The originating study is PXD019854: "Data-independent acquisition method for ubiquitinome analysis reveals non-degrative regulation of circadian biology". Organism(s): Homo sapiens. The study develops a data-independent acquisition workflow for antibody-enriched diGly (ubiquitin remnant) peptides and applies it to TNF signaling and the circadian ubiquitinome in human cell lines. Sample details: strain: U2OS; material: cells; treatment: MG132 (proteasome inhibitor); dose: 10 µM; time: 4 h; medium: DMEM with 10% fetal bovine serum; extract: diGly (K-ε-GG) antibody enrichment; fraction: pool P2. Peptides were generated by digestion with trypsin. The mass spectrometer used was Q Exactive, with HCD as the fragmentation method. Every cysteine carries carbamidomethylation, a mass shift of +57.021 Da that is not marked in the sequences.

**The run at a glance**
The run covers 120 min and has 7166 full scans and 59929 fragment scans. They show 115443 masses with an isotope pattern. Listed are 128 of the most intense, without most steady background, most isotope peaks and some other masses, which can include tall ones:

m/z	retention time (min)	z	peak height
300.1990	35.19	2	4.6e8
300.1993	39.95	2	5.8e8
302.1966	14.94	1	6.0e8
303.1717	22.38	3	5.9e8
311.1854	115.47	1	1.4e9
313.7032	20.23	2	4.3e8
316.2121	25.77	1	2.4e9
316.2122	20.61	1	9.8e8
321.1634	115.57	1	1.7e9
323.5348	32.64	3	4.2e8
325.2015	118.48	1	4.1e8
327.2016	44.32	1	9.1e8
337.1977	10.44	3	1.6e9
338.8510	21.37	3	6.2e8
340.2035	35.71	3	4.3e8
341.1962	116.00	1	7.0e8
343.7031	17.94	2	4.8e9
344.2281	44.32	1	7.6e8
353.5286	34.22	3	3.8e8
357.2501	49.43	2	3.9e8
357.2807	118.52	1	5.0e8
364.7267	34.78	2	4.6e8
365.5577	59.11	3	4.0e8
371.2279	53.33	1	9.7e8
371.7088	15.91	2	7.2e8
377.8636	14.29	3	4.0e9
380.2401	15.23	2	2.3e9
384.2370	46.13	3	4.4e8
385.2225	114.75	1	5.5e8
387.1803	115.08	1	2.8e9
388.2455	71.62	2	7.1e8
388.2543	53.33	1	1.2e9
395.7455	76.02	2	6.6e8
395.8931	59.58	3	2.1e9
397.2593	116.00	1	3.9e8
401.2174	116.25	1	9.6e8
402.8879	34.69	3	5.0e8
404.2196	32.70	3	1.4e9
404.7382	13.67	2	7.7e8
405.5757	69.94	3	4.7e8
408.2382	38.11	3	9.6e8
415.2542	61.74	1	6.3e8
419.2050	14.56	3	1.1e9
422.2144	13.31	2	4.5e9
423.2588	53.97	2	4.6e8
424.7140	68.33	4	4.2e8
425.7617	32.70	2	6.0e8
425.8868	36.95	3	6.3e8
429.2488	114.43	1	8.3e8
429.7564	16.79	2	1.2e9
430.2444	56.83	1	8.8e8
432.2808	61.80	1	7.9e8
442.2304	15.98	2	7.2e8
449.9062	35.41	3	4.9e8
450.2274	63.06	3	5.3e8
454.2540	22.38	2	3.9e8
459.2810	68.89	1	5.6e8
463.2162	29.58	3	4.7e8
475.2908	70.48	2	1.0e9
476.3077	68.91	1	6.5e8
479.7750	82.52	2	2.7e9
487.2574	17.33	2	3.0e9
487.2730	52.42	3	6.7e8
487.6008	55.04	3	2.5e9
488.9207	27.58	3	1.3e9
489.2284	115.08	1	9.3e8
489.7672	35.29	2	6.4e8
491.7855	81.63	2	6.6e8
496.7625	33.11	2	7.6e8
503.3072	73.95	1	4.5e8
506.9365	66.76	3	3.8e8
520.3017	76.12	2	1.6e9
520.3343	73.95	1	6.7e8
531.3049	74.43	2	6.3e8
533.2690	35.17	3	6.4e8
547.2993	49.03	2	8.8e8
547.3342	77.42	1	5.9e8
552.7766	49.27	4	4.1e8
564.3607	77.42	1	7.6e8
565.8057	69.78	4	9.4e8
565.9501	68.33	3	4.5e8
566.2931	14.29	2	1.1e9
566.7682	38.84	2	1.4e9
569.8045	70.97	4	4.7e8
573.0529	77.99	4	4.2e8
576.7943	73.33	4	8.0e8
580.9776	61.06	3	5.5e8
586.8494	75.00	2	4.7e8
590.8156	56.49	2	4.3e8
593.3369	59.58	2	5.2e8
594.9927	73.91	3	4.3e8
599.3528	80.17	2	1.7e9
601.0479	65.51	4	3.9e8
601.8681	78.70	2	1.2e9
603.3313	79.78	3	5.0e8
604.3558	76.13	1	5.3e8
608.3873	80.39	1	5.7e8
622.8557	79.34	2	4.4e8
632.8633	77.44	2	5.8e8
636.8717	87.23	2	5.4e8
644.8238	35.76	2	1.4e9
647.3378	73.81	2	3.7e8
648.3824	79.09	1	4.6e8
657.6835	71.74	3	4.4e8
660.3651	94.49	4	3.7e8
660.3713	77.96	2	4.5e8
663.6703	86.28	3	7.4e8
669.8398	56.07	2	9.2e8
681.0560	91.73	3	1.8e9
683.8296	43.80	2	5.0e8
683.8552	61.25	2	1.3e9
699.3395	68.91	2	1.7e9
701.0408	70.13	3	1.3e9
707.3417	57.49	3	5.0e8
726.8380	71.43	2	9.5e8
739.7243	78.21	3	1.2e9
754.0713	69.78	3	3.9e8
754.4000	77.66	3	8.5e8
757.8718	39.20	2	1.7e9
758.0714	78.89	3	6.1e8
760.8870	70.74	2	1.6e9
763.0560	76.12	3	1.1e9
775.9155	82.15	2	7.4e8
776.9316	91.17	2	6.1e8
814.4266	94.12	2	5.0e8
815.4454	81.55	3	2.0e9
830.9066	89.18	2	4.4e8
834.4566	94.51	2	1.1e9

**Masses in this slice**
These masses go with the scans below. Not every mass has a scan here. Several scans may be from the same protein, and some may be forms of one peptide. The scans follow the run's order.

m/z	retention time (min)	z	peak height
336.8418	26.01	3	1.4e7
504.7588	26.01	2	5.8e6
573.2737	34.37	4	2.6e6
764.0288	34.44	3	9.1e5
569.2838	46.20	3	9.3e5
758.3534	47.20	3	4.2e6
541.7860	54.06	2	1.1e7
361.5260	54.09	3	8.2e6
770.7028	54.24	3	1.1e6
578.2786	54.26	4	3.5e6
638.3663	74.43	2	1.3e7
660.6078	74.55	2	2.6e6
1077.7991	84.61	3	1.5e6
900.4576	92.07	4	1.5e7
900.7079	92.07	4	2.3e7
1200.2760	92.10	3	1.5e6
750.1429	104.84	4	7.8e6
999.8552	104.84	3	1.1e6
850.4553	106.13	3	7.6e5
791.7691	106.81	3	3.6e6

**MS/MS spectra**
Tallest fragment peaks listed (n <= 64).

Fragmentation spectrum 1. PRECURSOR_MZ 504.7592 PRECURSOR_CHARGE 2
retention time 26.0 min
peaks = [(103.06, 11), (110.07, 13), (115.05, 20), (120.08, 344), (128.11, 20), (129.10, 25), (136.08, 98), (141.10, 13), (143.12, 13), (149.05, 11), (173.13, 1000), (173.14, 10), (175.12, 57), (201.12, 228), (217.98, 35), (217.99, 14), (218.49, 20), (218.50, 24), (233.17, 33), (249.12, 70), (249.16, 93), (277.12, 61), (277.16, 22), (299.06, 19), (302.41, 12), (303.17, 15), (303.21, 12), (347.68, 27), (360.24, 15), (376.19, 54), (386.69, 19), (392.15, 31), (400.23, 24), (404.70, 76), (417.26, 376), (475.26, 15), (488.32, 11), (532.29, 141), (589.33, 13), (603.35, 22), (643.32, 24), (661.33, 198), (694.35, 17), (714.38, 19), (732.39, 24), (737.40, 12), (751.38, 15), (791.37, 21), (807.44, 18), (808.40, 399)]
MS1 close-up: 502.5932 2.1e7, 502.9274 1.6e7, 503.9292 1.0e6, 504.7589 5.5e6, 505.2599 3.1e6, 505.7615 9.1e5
Best hit: SLFEDK[+114.0429]R
Certainty: near certain
Protein: Transmembrane emp24 domain-containing protein 5 (TMED5, Q9Y3A6)
Identified fragments: {"175.12": "y1+", "417.26": "y2+", "532.29": "y3+", "661.33": "y4+", "808.40": "y5+", "404.70": "y5++", "201.12": "b2+", "400.23": "y2-NH3+", "643.32": "y4-H2O+", "791.37": "y5-NH3+", "173.13": "a2+", "249.12": "int. FE-CO", "277.12": "int. FE", "392.15": "int. FED", "120.08": "F immonium"}

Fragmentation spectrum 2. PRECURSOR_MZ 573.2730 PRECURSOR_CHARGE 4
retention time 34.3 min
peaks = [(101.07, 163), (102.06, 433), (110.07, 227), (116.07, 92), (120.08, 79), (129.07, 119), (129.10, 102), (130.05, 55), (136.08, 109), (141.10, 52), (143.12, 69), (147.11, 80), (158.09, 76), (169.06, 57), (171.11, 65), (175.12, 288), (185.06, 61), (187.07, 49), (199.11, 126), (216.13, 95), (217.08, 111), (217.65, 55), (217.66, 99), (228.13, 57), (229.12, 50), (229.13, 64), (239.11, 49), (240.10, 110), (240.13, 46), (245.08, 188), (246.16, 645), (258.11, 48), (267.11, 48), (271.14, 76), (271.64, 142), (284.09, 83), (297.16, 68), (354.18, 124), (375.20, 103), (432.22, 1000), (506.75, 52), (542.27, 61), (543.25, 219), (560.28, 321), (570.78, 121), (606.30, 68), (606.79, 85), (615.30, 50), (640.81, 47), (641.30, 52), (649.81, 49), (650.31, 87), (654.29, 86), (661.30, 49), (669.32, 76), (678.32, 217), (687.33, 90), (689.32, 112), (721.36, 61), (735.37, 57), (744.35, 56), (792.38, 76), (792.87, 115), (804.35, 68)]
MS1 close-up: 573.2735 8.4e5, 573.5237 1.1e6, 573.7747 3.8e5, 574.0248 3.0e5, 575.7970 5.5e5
Best hit: QK[+114.0429]GSYLTHEASGLDEQGEAR
Certainty: near certain
Protein: Cell adhesion molecule 4 (CADM4, Q8NFZ8)
Identified fragments: {"175.12": "y1+", "246.16": "y2+", "375.20": "y3+", "432.22": "y4+", "560.28": "y5+", "689.32": "y6+", "804.35": "y7+", "678.32": "b5+", "615.30": "b10++", "687.33": "b12++", "158.09": "y1-NH3+", "229.13": "y2-NH3+", "542.27": "y5-H2O+", "543.25": "y5-NH3+", "271.64": "y5-H2O++", "354.18": "b2-NH3+", "661.30": "b5-NH3+", "506.75": "b8-NH3++", "570.78": "b9-H2O++", "606.30": "b10-H2O++", "649.81": "b11-H2O++", "792.38": "b14-H2O++", "792.87": "b14-NH3++", "101.07": "a1+", "143.12": "int. GL-CO", "169.06": "int. GE-H2O", "171.11": "int. GL", "187.07": "int. GE", "217.08": "int. DE-CO", "229.12": "int. LD", "239.11": "int. TH", "240.10": "int. EQ-H2O", "245.08": "int. DE", "258.11": "int. EQ", "267.11": "int. HE", "102.06": "E immonium", "110.07": "H immonium", "136.08": "Y immonium", "606.79": "b10-H2O++ isotope"}

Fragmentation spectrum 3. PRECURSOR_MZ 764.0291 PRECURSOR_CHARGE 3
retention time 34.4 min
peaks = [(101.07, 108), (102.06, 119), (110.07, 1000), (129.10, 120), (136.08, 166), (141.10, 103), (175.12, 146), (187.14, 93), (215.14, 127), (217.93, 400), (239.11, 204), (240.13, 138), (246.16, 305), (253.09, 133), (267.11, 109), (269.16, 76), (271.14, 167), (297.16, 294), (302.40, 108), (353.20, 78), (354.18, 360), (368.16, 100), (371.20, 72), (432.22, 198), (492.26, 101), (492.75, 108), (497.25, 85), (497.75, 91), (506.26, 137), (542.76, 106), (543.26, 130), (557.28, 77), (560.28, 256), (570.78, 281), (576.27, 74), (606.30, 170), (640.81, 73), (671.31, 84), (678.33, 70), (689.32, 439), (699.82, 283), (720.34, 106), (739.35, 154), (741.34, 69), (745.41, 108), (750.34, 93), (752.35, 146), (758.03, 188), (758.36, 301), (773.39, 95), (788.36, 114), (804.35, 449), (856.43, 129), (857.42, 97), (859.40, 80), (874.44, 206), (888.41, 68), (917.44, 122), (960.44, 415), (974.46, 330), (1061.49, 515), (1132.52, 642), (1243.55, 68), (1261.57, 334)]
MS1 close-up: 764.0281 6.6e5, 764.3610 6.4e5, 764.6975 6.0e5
The same neutral mass as scan 2, in a different charge state and at about the same time. Shared peaks include scan 2's b5+, y1+, y2+, y4+, y5+, y6+ and y7+.
Best hit: QK[+114.0429]GSYLTHEASGLDEQGEAR
Certainty: near certain
Protein: Cell adhesion molecule 4 (CADM4, Q8NFZ8)
Identified fragments: {"175.12": "y1+", "246.16": "y2+", "432.22": "y4+", "560.28": "y5+", "689.32": "y6+", "804.35": "y7+", "917.44": "y8+", "974.46": "y9+", "1061.49": "y10+", "1132.52": "y11+", "1261.57": "y12+", "699.82": "y13++", "750.34": "y14++", "888.41": "y16++", "960.44": "y18++", "371.20": "b2+", "678.33": "b5+", "543.26": "y5-NH3+", "671.31": "y6-H2O+", "1243.55": "y12-H2O+", "741.34": "y14-H2O++", "353.20": "b2-H2O+", "354.18": "b2-NH3+", "497.25": "b4-H2O+", "773.39": "b6-H2O+", "874.44": "b7-H2O+", "506.26": "b8-H2O++", "570.78": "b9-H2O++", "606.30": "b10-H2O++", "101.07": "a1+", "758.03": "prec-H2O+++", "758.36": "prec-NH3+++", "187.14": "int. LT-CO", "215.14": "int. LT", "239.11": "int. TH", "267.11": "int. HE", "368.16": "int. THE", "102.06": "E immonium", "110.07": "H immonium", "136.08": "Y immonium"}

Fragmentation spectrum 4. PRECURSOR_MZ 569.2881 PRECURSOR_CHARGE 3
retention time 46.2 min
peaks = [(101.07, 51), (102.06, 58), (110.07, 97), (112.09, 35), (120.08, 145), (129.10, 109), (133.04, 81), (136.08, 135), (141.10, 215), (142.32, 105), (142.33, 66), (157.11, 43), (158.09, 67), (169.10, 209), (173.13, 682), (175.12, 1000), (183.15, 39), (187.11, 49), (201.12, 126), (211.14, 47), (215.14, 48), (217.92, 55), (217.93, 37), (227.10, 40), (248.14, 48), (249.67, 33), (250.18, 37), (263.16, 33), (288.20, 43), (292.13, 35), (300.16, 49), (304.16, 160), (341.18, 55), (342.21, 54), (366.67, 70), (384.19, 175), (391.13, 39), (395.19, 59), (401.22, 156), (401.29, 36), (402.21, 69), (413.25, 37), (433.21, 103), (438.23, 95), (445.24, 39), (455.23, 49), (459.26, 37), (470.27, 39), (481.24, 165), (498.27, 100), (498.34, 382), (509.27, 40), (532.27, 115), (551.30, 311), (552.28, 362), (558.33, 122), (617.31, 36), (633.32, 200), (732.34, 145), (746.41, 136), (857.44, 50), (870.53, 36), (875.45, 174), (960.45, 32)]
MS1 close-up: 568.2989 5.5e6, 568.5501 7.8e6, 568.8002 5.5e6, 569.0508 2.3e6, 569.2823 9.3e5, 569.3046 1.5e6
Best hit: K[+114.0429]VAGM[+15.9949]DVELTVEER
Certainty: near certain
Protein: 14-3-3 protein epsilon (YWHAE, P62258)
Identified fragments: {"175.12": "y1+", "304.16": "y2+", "433.21": "y3+", "532.27": "y4+", "633.32": "y5+", "746.41": "y6+", "875.45": "y7+", "342.21": "b2+", "413.25": "b3+", "470.27": "b4+", "617.31": "b5+", "732.34": "b6+", "366.67": "b6++", "960.45": "b8+", "157.11": "y1-H2O+", "158.09": "y1-NH3+", "857.44": "y7-H2O+", "300.16": "b5-H2O++", "391.13": "int. AGM[+15.9949]D", "102.06": "E immonium", "112.09": "R-NH3 immonium"}

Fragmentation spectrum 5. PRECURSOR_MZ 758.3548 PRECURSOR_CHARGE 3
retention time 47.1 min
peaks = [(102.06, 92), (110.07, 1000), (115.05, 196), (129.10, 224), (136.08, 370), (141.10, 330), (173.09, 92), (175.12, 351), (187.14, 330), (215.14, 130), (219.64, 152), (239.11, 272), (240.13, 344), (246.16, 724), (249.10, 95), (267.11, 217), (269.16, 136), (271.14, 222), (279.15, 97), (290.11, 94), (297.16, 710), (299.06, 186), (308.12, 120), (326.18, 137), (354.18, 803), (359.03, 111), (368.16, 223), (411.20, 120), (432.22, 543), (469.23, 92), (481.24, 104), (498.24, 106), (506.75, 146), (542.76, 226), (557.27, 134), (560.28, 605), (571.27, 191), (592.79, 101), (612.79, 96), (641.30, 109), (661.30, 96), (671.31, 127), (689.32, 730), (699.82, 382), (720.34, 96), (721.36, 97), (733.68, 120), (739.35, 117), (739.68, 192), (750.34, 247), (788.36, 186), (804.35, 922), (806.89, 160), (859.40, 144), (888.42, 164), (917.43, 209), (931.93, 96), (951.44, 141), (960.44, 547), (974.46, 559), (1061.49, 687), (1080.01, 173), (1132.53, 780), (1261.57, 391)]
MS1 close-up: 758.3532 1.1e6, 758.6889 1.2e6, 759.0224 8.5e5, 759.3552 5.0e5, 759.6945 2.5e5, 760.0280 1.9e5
Against scan 2, the neutral mass is about 17.02 Da lighter. Recurring here: scan 2's y1+, y2+, y4+, y5+, y6+ and y7+. Moved by the same mass: that scan's b5+ to 661.30.
Best hit: [-17.0265]-QK[+114.0429]GSYLTHEASGLDEQGEAR
Certainty: near certain
Protein: Cell adhesion molecule 4 (CADM4, Q8NFZ8)
Identified fragments: {"175.12": "y1+", "246.16": "y2+", "432.22": "y4+", "560.28": "y5+", "689.32": "y6+", "804.35": "y7+", "917.43": "y8+", "974.46": "y9+", "1061.49": "y10+", "1132.53": "y11+", "1261.57": "y12+", "699.82": "y13++", "750.34": "y14++", "806.89": "y15++", "888.42": "y16++", "931.93": "y17++", "960.44": "y18++", "354.18": "b2+", "411.20": "b3+", "498.24": "b4+", "661.30": "b5+", "506.75": "b8++", "571.27": "b9++", "671.31": "y6-H2O+", "951.44": "y18-H2O++", "641.30": "b11-H2O++", "326.18": "a2+", "187.14": "int. LT-CO", "215.14": "int. LT", "239.11": "int. TH", "249.10": "int. HE-H2O", "267.11": "int. HE", "290.11": "int. GSY-H2O", "308.12": "int. GSY", "368.16": "int. THE", "481.24": "int. LTHE", "102.06": "E immonium", "110.07": "H immonium", "136.08": "Y immonium"}

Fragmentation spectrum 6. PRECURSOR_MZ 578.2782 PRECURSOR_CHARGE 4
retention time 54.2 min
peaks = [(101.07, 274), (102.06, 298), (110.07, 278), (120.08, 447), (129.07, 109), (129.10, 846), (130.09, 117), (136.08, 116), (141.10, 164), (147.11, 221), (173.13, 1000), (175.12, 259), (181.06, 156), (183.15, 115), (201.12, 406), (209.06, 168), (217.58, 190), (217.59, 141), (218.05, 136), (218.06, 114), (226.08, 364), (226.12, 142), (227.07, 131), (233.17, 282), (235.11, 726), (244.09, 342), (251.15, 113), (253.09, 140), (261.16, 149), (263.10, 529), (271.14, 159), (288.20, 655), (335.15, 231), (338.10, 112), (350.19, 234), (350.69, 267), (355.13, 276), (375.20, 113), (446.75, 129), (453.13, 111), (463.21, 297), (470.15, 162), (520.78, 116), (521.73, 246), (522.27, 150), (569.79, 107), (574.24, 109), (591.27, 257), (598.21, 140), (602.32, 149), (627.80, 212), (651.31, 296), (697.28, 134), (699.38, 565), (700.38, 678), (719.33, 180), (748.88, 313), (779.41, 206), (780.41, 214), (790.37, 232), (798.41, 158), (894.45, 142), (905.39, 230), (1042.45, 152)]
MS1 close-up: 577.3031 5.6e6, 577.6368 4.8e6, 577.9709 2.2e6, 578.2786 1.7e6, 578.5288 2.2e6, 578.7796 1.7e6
Best hit: ENEDQVVK[+114.0429]VLHDAQQQCR
Certainty: near certain
Protein: 2-hydroxyacyl-CoA lyase 2 (ILVBL, A1L0T0)
Identified fragments: {"175.12": "y1+", "335.15": "y2+", "463.21": "y3+", "591.27": "y4+", "719.33": "y5+", "790.37": "y6+", "905.39": "y7+", "1042.45": "y8+", "521.73": "y8++", "627.80": "y10++", "748.88": "y11++", "798.41": "y12++", "244.09": "b2+", "574.24": "y4-NH3+", "226.08": "b2-H2O+", "227.07": "b2-NH3+", "355.13": "b3-H2O+", "470.15": "b4-H2O+", "598.21": "b5-H2O+", "697.28": "b6-H2O+", "102.06": "a1+", "101.07": "Q immonium", "110.07": "H immonium"}

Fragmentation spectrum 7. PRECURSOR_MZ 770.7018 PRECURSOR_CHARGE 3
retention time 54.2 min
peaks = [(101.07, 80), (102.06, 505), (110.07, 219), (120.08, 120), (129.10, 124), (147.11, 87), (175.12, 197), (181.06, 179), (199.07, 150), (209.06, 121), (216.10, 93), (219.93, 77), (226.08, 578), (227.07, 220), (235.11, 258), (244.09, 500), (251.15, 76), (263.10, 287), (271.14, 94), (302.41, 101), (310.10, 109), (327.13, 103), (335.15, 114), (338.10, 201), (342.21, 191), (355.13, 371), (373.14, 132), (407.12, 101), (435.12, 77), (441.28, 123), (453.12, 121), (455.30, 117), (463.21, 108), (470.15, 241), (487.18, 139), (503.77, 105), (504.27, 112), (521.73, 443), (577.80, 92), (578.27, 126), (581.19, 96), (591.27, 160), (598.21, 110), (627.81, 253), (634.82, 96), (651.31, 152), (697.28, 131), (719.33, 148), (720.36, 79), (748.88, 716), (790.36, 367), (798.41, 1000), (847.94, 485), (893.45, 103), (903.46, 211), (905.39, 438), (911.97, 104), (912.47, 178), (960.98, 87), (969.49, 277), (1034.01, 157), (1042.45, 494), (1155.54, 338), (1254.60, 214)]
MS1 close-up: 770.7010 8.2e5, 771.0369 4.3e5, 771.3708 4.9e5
The same neutral mass as scan 6, at another charge and at about the same time. Recurring here: that scan's y5+, y6+, y7+, y8+, y8++, y10++, y11++ and y12++.
Best hit: ENEDQVVK[+114.0429]VLHDAQQQCR
Certainty: near certain
Protein: 2-hydroxyacyl-CoA lyase 2 (ILVBL, A1L0T0)
Identified fragments: {"175.12": "y1+", "335.15": "y2+", "463.21": "y3+", "591.27": "y4+", "719.33": "y5+", "790.36": "y6+", "905.39": "y7+", "1042.45": "y8+", "521.73": "y8++", "1155.54": "y9+", "578.27": "y9++", "1254.60": "y10+", "627.81": "y10++", "748.88": "y11++", "798.41": "y12++", "847.94": "y13++", "911.97": "y14++", "969.49": "y15++", "1034.01": "y16++", "244.09": "b2+", "373.14": "b3+", "903.46": "y14-NH3++", "960.98": "y15-NH3++", "226.08": "b2-H2O+", "227.07": "b2-NH3+", "355.13": "b3-H2O+", "470.15": "b4-H2O+", "598.21": "b5-H2O+", "697.28": "b6-H2O+", "102.06": "a1+", "216.10": "a2+", "251.15": "int. LH", "342.21": "int. VK[+114.0429]", "441.28": "int. VVK[+114.0429]", "455.30": "int. K[+114.0429]VL", "487.18": "int. NEDQ", "101.07": "Q immonium", "110.07": "H immonium", "912.47": "y14++ isotope"}

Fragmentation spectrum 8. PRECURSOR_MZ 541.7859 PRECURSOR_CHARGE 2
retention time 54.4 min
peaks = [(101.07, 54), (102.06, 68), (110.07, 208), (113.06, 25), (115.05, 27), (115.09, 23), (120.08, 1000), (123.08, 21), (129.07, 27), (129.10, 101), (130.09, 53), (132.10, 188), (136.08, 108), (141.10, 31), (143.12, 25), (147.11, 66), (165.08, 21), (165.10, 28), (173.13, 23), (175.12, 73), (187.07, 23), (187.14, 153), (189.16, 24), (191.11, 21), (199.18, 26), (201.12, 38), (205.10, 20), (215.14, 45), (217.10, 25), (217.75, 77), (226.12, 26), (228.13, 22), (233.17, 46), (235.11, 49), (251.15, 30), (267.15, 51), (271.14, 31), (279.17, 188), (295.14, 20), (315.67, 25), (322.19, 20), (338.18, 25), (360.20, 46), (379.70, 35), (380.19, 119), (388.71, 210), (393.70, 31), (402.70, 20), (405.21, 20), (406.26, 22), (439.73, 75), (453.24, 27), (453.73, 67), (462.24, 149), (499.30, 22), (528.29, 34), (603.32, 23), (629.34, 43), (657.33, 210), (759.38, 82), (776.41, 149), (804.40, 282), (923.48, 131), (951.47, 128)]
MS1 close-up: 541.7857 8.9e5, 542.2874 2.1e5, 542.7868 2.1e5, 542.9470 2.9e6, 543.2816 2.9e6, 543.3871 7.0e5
Best hit: RK[+114.0429]EEFFI
Certainty: very likely
Protein: Cell adhesion molecule 4 (CADM4, Q8NFZ8)
Identified fragments: {"132.10": "y1+", "279.17": "y2+", "528.29": "b3+", "657.33": "b4+", "804.40": "b5+", "402.70": "b5++", "951.47": "b6+", "393.70": "b5-H2O++", "629.34": "a4+", "776.41": "a5+", "923.48": "a6+", "267.15": "int. FF-CO", "295.14": "int. FF", "102.06": "E immonium", "120.08": "F immonium"}

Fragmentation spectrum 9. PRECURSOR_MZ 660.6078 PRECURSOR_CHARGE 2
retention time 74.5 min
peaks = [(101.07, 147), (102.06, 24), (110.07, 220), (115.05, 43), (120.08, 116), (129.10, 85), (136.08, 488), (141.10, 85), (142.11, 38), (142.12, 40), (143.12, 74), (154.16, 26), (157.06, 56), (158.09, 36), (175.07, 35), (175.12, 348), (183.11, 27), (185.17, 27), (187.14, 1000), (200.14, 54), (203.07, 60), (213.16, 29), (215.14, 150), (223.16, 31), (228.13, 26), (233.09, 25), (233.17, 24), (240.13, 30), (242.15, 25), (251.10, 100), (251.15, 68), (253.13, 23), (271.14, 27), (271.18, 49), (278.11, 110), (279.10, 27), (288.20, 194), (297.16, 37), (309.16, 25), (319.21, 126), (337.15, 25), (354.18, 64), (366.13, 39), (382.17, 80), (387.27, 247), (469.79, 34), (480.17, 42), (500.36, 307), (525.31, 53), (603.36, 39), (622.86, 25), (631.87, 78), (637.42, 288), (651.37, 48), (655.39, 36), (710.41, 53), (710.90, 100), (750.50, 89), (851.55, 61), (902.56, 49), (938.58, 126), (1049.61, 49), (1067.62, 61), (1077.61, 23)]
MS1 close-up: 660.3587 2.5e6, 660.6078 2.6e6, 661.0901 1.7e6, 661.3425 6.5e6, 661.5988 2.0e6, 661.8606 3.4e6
Best hit: no reliable match

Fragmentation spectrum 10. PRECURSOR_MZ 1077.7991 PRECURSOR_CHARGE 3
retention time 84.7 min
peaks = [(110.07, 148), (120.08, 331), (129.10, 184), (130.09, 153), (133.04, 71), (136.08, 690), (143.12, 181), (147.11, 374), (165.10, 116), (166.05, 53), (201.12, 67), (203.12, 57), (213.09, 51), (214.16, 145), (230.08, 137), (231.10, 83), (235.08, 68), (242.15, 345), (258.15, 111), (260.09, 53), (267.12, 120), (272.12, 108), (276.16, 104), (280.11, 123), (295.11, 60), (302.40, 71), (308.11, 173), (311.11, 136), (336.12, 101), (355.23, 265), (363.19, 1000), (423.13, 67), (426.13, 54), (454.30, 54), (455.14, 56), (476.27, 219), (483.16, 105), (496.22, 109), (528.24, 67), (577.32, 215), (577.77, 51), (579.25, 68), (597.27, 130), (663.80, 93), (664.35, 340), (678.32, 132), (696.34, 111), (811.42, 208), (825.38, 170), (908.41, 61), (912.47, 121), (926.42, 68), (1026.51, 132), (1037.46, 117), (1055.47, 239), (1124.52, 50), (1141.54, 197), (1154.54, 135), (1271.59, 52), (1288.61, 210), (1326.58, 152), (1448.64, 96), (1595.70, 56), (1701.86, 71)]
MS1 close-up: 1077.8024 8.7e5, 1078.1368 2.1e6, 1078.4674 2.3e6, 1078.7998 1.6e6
Best hit: SDGVHTVETEVGDYM[+15.9949]FCFDNTFSTISEK
Certainty: near certain
Protein: Transmembrane emp24 domain-containing protein 5 (TMED5, Q9Y3A6)
Identified fragments: {"147.11": "y1+", "276.16": "y2+", "363.19": "y3+", "476.27": "y4+", "577.32": "y5+", "664.35": "y6+", "811.42": "y7+", "912.47": "y8+", "1026.51": "y9+", "1141.54": "y10+", "1288.61": "y11+", "1448.64": "y12+", "1595.70": "y13+", "260.09": "b3+", "496.22": "b5+", "597.27": "b6+", "696.34": "b7+", "825.38": "b8+", "926.42": "b9+", "1055.47": "b10+", "528.24": "b10++", "1154.54": "b11+", "577.77": "b11++", "1326.58": "b13+", "663.80": "b13++", "129.10": "y1-H2O+", "130.09": "y1-NH3+", "258.15": "y2-H2O+", "1124.52": "y10-NH3+", "1271.59": "y11-NH3+", "579.25": "b6-H2O+", "678.32": "b7-H2O+", "908.41": "b9-H2O+", "1037.46": "b10-H2O+", "201.12": "int. TV", "213.09": "int. ET-H2O", "231.10": "int. ET", "267.12": "int. M[+15.9949]F-CO", "272.12": "int. DGV", "280.11": "int. FC-CO", "295.11": "int. M[+15.9949]F", "308.11": "int. FC", "311.11": "int. YM[+15.9949]", "336.12": "int. GDY", "423.13": "int. CFD", "426.13": "int. DYM[+15.9949]", "455.14": "int. M[+15.9949]FC", "483.16": "int. GDYM[+15.9949]", "110.07": "H immonium", "120.08": "F immonium", "133.04": "C(cam) immonium", "136.08": "Y immonium"}

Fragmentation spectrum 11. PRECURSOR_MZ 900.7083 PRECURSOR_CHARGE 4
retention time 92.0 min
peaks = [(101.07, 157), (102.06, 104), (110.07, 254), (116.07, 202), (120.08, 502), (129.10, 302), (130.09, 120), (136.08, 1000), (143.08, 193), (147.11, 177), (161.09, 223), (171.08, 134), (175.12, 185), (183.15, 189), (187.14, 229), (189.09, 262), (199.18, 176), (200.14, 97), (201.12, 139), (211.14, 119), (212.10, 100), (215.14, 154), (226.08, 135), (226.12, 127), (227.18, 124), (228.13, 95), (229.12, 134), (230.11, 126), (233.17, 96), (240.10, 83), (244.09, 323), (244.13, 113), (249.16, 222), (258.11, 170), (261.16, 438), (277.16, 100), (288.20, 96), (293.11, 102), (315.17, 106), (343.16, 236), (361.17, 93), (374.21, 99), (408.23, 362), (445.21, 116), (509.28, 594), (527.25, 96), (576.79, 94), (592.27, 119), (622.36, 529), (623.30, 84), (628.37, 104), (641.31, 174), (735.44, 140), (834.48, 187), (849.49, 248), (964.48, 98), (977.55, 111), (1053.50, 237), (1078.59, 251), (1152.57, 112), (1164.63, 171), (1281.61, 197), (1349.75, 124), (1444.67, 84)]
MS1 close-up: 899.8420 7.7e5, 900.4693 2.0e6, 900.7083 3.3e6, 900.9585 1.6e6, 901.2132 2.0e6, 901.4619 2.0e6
Best hit: STSLNDHLGQVEYIFSDK[+114.0429]TGTLTQNILTFNK as its M+1 isotope
Certainty: near certain
Protein: Phospholipid-transporting ATPase IK (ATP8B3, O60423)
Identified fragments: {"147.11": "y1+", "261.16": "y2+", "408.23": "y3+", "509.28": "y4+", "622.36": "y5+", "735.44": "y6+", "849.49": "y7+", "977.55": "y8+", "1078.59": "y9+", "1349.75": "y12+", "189.09": "b2+", "1053.50": "b10+", "527.25": "b10++", "1152.57": "b11+", "576.79": "b11++", "1281.61": "b12+", "641.31": "b12++", "1444.67": "b13+", "129.10": "y1-H2O+", "130.09": "y1-NH3+", "244.13": "y2-NH3+", "171.08": "b2-H2O+", "258.11": "b3-H2O+", "161.09": "a2+", "187.14": "int. TL-CO", "199.18": "int. IL-CO", "200.14": "int. LN-CO", "201.12": "int. SL", "212.10": "int. TQ-H2O", "215.14": "int. TL", "227.18": "int. IL", "228.13": "int. LN", "229.12": "int. VE", "230.11": "int. TQ", "249.16": "int. YI-CO", "277.16": "int. YI", "293.11": "int. EY", "315.17": "int. SLN", "343.16": "int. LND", "445.21": "int. SDK[+114.0429]", "592.27": "int. FSDK[+114.0429]", "101.07": "Q immonium", "102.06": "E immonium", "110.07": "H immonium", "120.08": "F immonium", "136.08": "Y immonium"}

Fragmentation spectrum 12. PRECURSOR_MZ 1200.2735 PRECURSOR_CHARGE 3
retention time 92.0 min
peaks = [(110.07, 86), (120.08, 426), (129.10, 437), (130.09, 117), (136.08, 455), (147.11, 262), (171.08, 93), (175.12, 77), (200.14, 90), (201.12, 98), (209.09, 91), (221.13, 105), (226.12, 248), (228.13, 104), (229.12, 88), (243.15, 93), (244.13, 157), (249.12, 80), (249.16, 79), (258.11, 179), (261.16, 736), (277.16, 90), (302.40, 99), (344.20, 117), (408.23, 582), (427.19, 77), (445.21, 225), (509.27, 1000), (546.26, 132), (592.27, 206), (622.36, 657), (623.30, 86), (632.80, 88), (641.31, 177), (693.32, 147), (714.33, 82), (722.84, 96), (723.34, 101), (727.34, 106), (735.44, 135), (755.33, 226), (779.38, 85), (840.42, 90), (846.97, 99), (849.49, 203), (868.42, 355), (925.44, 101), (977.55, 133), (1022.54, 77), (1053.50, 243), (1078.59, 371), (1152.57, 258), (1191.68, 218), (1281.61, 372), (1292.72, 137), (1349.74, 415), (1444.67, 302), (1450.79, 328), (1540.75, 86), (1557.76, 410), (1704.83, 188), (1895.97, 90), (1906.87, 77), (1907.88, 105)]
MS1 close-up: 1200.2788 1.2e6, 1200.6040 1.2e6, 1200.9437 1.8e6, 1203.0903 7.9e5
Best hit: STSLNDHLGQVEYIFSDK[+114.0429]TGTLTQNILTFNK
Certainty: near certain
Protein: Phospholipid-transporting ATPase IK (ATP8B3, O60423)
Identified fragments: {"147.11": "y1+", "261.16": "y2+", "408.23": "y3+", "509.27": "y4+", "622.36": "y5+", "735.44": "y6+", "849.49": "y7+", "977.55": "y8+", "1078.59": "y9+", "1191.68": "y10+", "1292.72": "y11+", "1349.74": "y12+", "1450.79": "y13+", "846.97": "y14++", "755.33": "b7+", "868.42": "b8+", "925.44": "b9+", "1053.50": "b10+", "1152.57": "b11+", "1281.61": "b12+", "641.31": "b12++", "1444.67": "b13+", "722.84": "b13++", "1557.76": "b14+", "779.38": "b14++", "1704.83": "b15+", "1906.87": "b17+", "129.10": "y1-H2O+", "130.09": "y1-NH3+", "243.15": "y2-H2O+", "244.13": "y2-NH3+", "171.08": "b2-H2O+", "258.11": "b3-H2O+", "632.80": "b12-NH3++", "714.33": "b13-NH3++", "727.34": "a7+", "840.42": "a8+", "200.14": "int. LN-CO", "201.12": "int. SL", "221.13": "int. TF-CO", "228.13": "int. LN", "229.12": "int. VE", "249.12": "int. TF", "249.16": "int. YI-CO", "277.16": "int. YI", "344.20": "int. K[+114.0429]T", "427.19": "int. SDK[+114.0429]-H2O", "445.21": "int. SDK[+114.0429]", "546.26": "int. SDK[+114.0429]T", "592.27": "int. FSDK[+114.0429]", "110.07": "H immonium", "120.08": "F immonium", "136.08": "Y immonium", "723.34": "b13++ isotope", "1907.88": "b17+ isotope"}

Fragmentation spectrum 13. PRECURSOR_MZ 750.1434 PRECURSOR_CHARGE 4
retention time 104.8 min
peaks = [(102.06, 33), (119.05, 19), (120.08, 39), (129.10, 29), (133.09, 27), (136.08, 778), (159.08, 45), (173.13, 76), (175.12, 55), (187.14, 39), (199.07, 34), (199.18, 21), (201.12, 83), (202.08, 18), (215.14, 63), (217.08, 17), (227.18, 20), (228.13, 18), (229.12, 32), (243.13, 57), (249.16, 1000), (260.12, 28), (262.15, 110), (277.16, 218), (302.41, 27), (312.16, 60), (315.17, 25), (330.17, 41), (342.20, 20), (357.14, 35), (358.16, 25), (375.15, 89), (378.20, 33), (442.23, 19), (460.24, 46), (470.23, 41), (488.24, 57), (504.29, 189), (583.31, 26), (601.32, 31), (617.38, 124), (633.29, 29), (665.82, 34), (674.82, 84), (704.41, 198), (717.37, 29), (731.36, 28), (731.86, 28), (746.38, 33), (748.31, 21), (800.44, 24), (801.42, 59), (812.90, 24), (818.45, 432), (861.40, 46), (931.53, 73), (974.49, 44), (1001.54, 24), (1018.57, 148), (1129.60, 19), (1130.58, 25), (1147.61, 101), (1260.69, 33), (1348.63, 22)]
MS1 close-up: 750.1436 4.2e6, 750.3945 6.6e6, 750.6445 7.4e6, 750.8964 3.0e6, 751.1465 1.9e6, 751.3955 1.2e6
Best hit: YITGTDILDM[+15.9949]KLEDILESINSIK[+114.0429]SR
Certainty: near certain
Protein: Transmembrane emp24 domain-containing protein 5 (TMED5, Q9Y3A6)
Identified fragments: {"175.12": "y1+", "262.15": "y2+", "504.29": "y3+", "617.38": "y4+", "704.41": "y5+", "818.45": "y6+", "931.53": "y7+", "1018.57": "y8+", "1147.61": "y9+", "1260.69": "y10+", "277.16": "b2+", "378.20": "b3+", "812.90": "b14++", "800.44": "y6-H2O+", "801.42": "y6-NH3+", "1001.54": "y8-NH3+", "1129.60": "y9-H2O+", "1130.58": "y9-NH3+", "633.29": "b6-H2O+", "746.38": "b7-H2O+", "974.49": "b9-H2O+", "249.16": "a2+", "159.08": "int. TG", "173.13": "int. SI-CO", "187.14": "int. IT-CO", "199.07": "int. TD-H2O", "199.18": "int. IL-CO", "201.12": "int. SI", "202.08": "int. NS", "215.14": "int. IT", "217.08": "int. TD", "227.18": "int. IL", "228.13": "int. IN", "229.12": "int. DI", "243.13": "int. LE", "260.12": "int. TGT", "312.16": "int. TDI-H2O", "315.17": "int. SIN", "330.17": "int. TDI", "342.20": "int. DIL", "358.16": "int. LED", "375.15": "int. TGTD", "102.06": "E immonium", "136.08": "Y immonium"}

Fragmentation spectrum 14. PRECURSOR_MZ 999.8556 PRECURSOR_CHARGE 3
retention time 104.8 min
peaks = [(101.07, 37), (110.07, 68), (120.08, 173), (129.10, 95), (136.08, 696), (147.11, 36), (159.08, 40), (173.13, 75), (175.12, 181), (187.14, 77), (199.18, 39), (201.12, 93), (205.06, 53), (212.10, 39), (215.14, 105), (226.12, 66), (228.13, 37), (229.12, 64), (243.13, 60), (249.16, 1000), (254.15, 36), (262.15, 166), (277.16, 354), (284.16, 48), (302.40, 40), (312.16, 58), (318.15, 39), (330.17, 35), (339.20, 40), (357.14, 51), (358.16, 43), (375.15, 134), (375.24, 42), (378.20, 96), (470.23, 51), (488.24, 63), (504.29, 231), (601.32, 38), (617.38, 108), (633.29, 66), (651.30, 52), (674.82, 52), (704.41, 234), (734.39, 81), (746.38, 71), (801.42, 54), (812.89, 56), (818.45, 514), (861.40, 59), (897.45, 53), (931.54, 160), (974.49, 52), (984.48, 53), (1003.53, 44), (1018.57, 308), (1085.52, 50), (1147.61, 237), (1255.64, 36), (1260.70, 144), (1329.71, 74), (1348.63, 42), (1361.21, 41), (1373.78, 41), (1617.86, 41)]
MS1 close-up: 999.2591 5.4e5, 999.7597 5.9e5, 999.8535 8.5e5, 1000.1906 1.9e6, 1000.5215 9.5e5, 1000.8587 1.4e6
Same neutral mass as scan 13, in a different charge state and at about the same time. Recurring here: that scan's y3+, y4+, y5+, y6+, y7+, y8+, y9+ and y10+.
Best hit: YITGTDILDM[+15.9949]KLEDILESINSIK[+114.0429]SR
Certainty: near certain
Protein: Transmembrane emp24 domain-containing protein 5 (TMED5, Q9Y3A6)
Identified fragments: {"175.12": "y1+", "262.15": "y2+", "504.29": "y3+", "617.38": "y4+", "704.41": "y5+", "818.45": "y6+", "931.54": "y7+", "1018.57": "y8+", "1147.61": "y9+", "1260.70": "y10+", "1373.78": "y11+", "1617.86": "y13+", "1003.53": "y16++", "1361.21": "y23++", "277.16": "b2+", "378.20": "b3+", "651.30": "b6+", "812.89": "b14++", "801.42": "y6-NH3+", "633.29": "b6-H2O+", "746.38": "b7-H2O+", "974.49": "b9-H2O+", "249.16": "a2+", "159.08": "int. TG", "173.13": "int. SI-CO", "187.14": "int. IT-CO", "201.12": "int. SI", "215.14": "int. IT", "228.13": "int. IN", "229.12": "int. DI", "243.13": "int. LE", "312.16": "int. TDI-H2O", "330.17": "int. TDI", "358.16": "int. LED", "375.15": "int. TGTD", "136.08": "Y immonium"}

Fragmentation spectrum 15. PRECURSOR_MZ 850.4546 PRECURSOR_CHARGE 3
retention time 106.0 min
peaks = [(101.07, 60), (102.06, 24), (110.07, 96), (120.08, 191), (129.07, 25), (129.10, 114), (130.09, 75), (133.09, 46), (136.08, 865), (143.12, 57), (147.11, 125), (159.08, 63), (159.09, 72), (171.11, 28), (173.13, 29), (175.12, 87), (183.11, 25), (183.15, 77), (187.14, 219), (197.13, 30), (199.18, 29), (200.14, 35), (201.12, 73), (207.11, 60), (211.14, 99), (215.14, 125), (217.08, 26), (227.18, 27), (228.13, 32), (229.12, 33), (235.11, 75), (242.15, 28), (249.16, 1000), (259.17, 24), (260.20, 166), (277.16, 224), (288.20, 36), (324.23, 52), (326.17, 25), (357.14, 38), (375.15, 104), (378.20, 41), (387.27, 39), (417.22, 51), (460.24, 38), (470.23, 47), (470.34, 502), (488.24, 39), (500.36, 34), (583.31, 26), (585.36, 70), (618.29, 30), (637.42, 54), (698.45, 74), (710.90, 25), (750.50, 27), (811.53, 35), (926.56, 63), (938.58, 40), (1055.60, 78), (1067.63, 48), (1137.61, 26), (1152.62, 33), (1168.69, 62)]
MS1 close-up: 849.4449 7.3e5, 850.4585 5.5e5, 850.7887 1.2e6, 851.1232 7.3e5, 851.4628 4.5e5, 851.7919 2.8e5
Best hit: YITGTDILDM[+15.9949]K[+114.0429]LEDILDPIIK
Certainty: near certain
Protein: a variant or close relative of Transmembrane emp24 domain-containing protein 5 (TMED5, Q9Y3A6)
Identified fragments: {"147.11": "y1+", "260.20": "y2+", "187.14": "y3++", "470.34": "y4+", "585.36": "y5+", "698.45": "y6+", "811.53": "y7+", "926.56": "y8+", "1055.60": "y9+", "1168.69": "y10+", "277.16": "b2+", "378.20": "b3+", "129.10": "y1-H2O+", "130.09": "y1-NH3+", "417.22": "b4-H2O+", "249.16": "a2+", "159.08": "int. TG", "183.15": "int. PI-CO", "197.13": "int. IT-H2O", "199.18": "int. IL-CO", "201.12": "int. DI-CO", "211.14": "int. PI", "215.14": "int. IT", "217.08": "int. TD", "227.18": "int. IL", "229.12": "int. DI", "324.23": "int. PII", "326.17": "int. LDP", "375.15": "int. TGTD", "618.29": "int. LDM[+15.9949]K[+114.0429]", "102.06": "E immonium", "136.08": "Y immonium"}

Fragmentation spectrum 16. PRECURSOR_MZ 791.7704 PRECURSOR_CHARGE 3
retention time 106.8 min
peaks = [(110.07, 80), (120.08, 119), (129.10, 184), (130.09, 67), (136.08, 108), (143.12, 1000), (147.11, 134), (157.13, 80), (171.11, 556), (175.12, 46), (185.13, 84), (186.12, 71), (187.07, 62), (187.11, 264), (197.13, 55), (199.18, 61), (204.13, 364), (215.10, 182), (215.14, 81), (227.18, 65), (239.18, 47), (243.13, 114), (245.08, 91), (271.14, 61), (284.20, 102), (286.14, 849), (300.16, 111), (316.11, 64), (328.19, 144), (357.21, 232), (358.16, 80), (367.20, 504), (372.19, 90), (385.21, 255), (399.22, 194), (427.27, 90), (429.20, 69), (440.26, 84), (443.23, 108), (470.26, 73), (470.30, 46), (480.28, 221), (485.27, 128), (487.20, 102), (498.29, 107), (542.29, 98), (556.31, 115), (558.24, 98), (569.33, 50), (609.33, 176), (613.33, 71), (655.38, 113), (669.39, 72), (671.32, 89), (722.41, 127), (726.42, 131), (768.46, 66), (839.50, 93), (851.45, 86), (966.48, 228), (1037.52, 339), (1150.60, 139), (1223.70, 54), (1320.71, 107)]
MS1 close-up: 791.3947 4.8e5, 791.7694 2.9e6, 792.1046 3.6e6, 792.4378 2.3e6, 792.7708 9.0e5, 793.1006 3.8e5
Best hit: AVDVLAK[+114.0429]EIGLLADEIEIYGK
Certainty: near certain
Protein: Monofunctional C1-tetrahydrofolate synthase, mitochondrial (MTHFD1L, Q6UB35)
Identified fragments: {"147.11": "y1+", "204.13": "y2+", "367.20": "y3+", "480.28": "y4+", "609.33": "y5+", "722.41": "y6+", "851.45": "y7+", "966.48": "y8+", "1037.52": "y9+", "1150.60": "y10+", "1320.71": "y12+", "171.11": "b2+", "286.14": "b3+", "385.21": "b4+", "498.29": "b5+", "569.33": "b6+", "1223.70": "b11+", "129.10": "y1-H2O+", "130.09": "y1-NH3+", "186.12": "y2-H2O+", "187.11": "y2-NH3+", "143.12": "a2+", "357.21": "a4+", "470.30": "a5+", "157.13": "int. LA-CO", "185.13": "int. LA", "187.07": "int. AD", "199.18": "int. LL-CO", "215.10": "int. VD", "215.14": "int. EI-CO", "227.18": "int. LL", "243.13": "int. EI", "245.08": "int. DE", "284.20": "int. VLA", "300.16": "int. EIG", "316.11": "int. ADE", "328.19": "int. DVL", "358.16": "int. DEI", "372.19": "int. K[+114.0429]E", "399.22": "int. DVLA", "427.27": "int. LAK[+114.0429]", "429.20": "int. LADE", "443.23": "int. AK[+114.0429]E", "485.27": "int. K[+114.0429]EI", "487.20": "int. DEIE", "542.29": "int. K[+114.0429]EIG", "556.31": "int. LAK[+114.0429]E", "136.08": "Y immonium"}

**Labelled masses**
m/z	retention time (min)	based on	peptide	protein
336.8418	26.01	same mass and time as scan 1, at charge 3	SLFEDK[+114.0429]R	TMED5
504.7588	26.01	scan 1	SLFEDK[+114.0429]R	TMED5
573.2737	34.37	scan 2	QK[+114.0429]GSYLTHEASGLDEQGEAR	CADM4
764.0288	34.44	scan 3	QK[+114.0429]GSYLTHEASGLDEQGEAR	CADM4
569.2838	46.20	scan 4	K[+114.0429]VAGM[+15.9949]DVELTVEER	YWHAE
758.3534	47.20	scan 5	[-17.0265]-QK[+114.0429]GSYLTHEASGLDEQGEAR	CADM4
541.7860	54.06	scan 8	RK[+114.0429]EEFFI	CADM4
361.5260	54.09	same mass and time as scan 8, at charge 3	RK[+114.0429]EEFFI	CADM4
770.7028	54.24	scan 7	ENEDQVVK[+114.0429]VLHDAQQQCR	ILVBL
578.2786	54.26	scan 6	ENEDQVVK[+114.0429]VLHDAQQQCR	ILVBL
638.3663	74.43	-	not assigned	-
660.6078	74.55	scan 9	not assigned	-
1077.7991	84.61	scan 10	SDGVHTVETEVGDYM[+15.9949]FCFDNTFSTISEK	TMED5
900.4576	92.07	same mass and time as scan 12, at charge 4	STSLNDHLGQVEYIFSDK[+114.0429]TGTLTQNILTFNK	ATP8B3
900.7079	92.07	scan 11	STSLNDHLGQVEYIFSDK[+114.0429]TGTLTQNILTFNK as its M+1 isotope	ATP8B3
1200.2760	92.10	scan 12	STSLNDHLGQVEYIFSDK[+114.0429]TGTLTQNILTFNK	ATP8B3
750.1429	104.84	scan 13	YITGTDILDM[+15.9949]KLEDILESINSIK[+114.0429]SR	TMED5
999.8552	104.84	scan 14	YITGTDILDM[+15.9949]KLEDILESINSIK[+114.0429]SR	TMED5
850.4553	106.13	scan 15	YITGTDILDM[+15.9949]K[+114.0429]LEDILDPIIK	a variant or close relative of TMED5
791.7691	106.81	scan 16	AVDVLAK[+114.0429]EIGLLADEIEIYGK	MTHFD1L

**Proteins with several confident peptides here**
- Scans 1, 10, 13, 14 and 15: 4 peptides of Transmembrane emp24 domain-containing protein 5 (TMED5, Q9Y3A6) or of its close relatives.
- Scans 2, 3, 5 and 8: 2 peptides of Cell adhesion molecule 4 (CADM4, Q8NFZ8). These scans cover residues 351-370 and 382-388 of its 388 residues.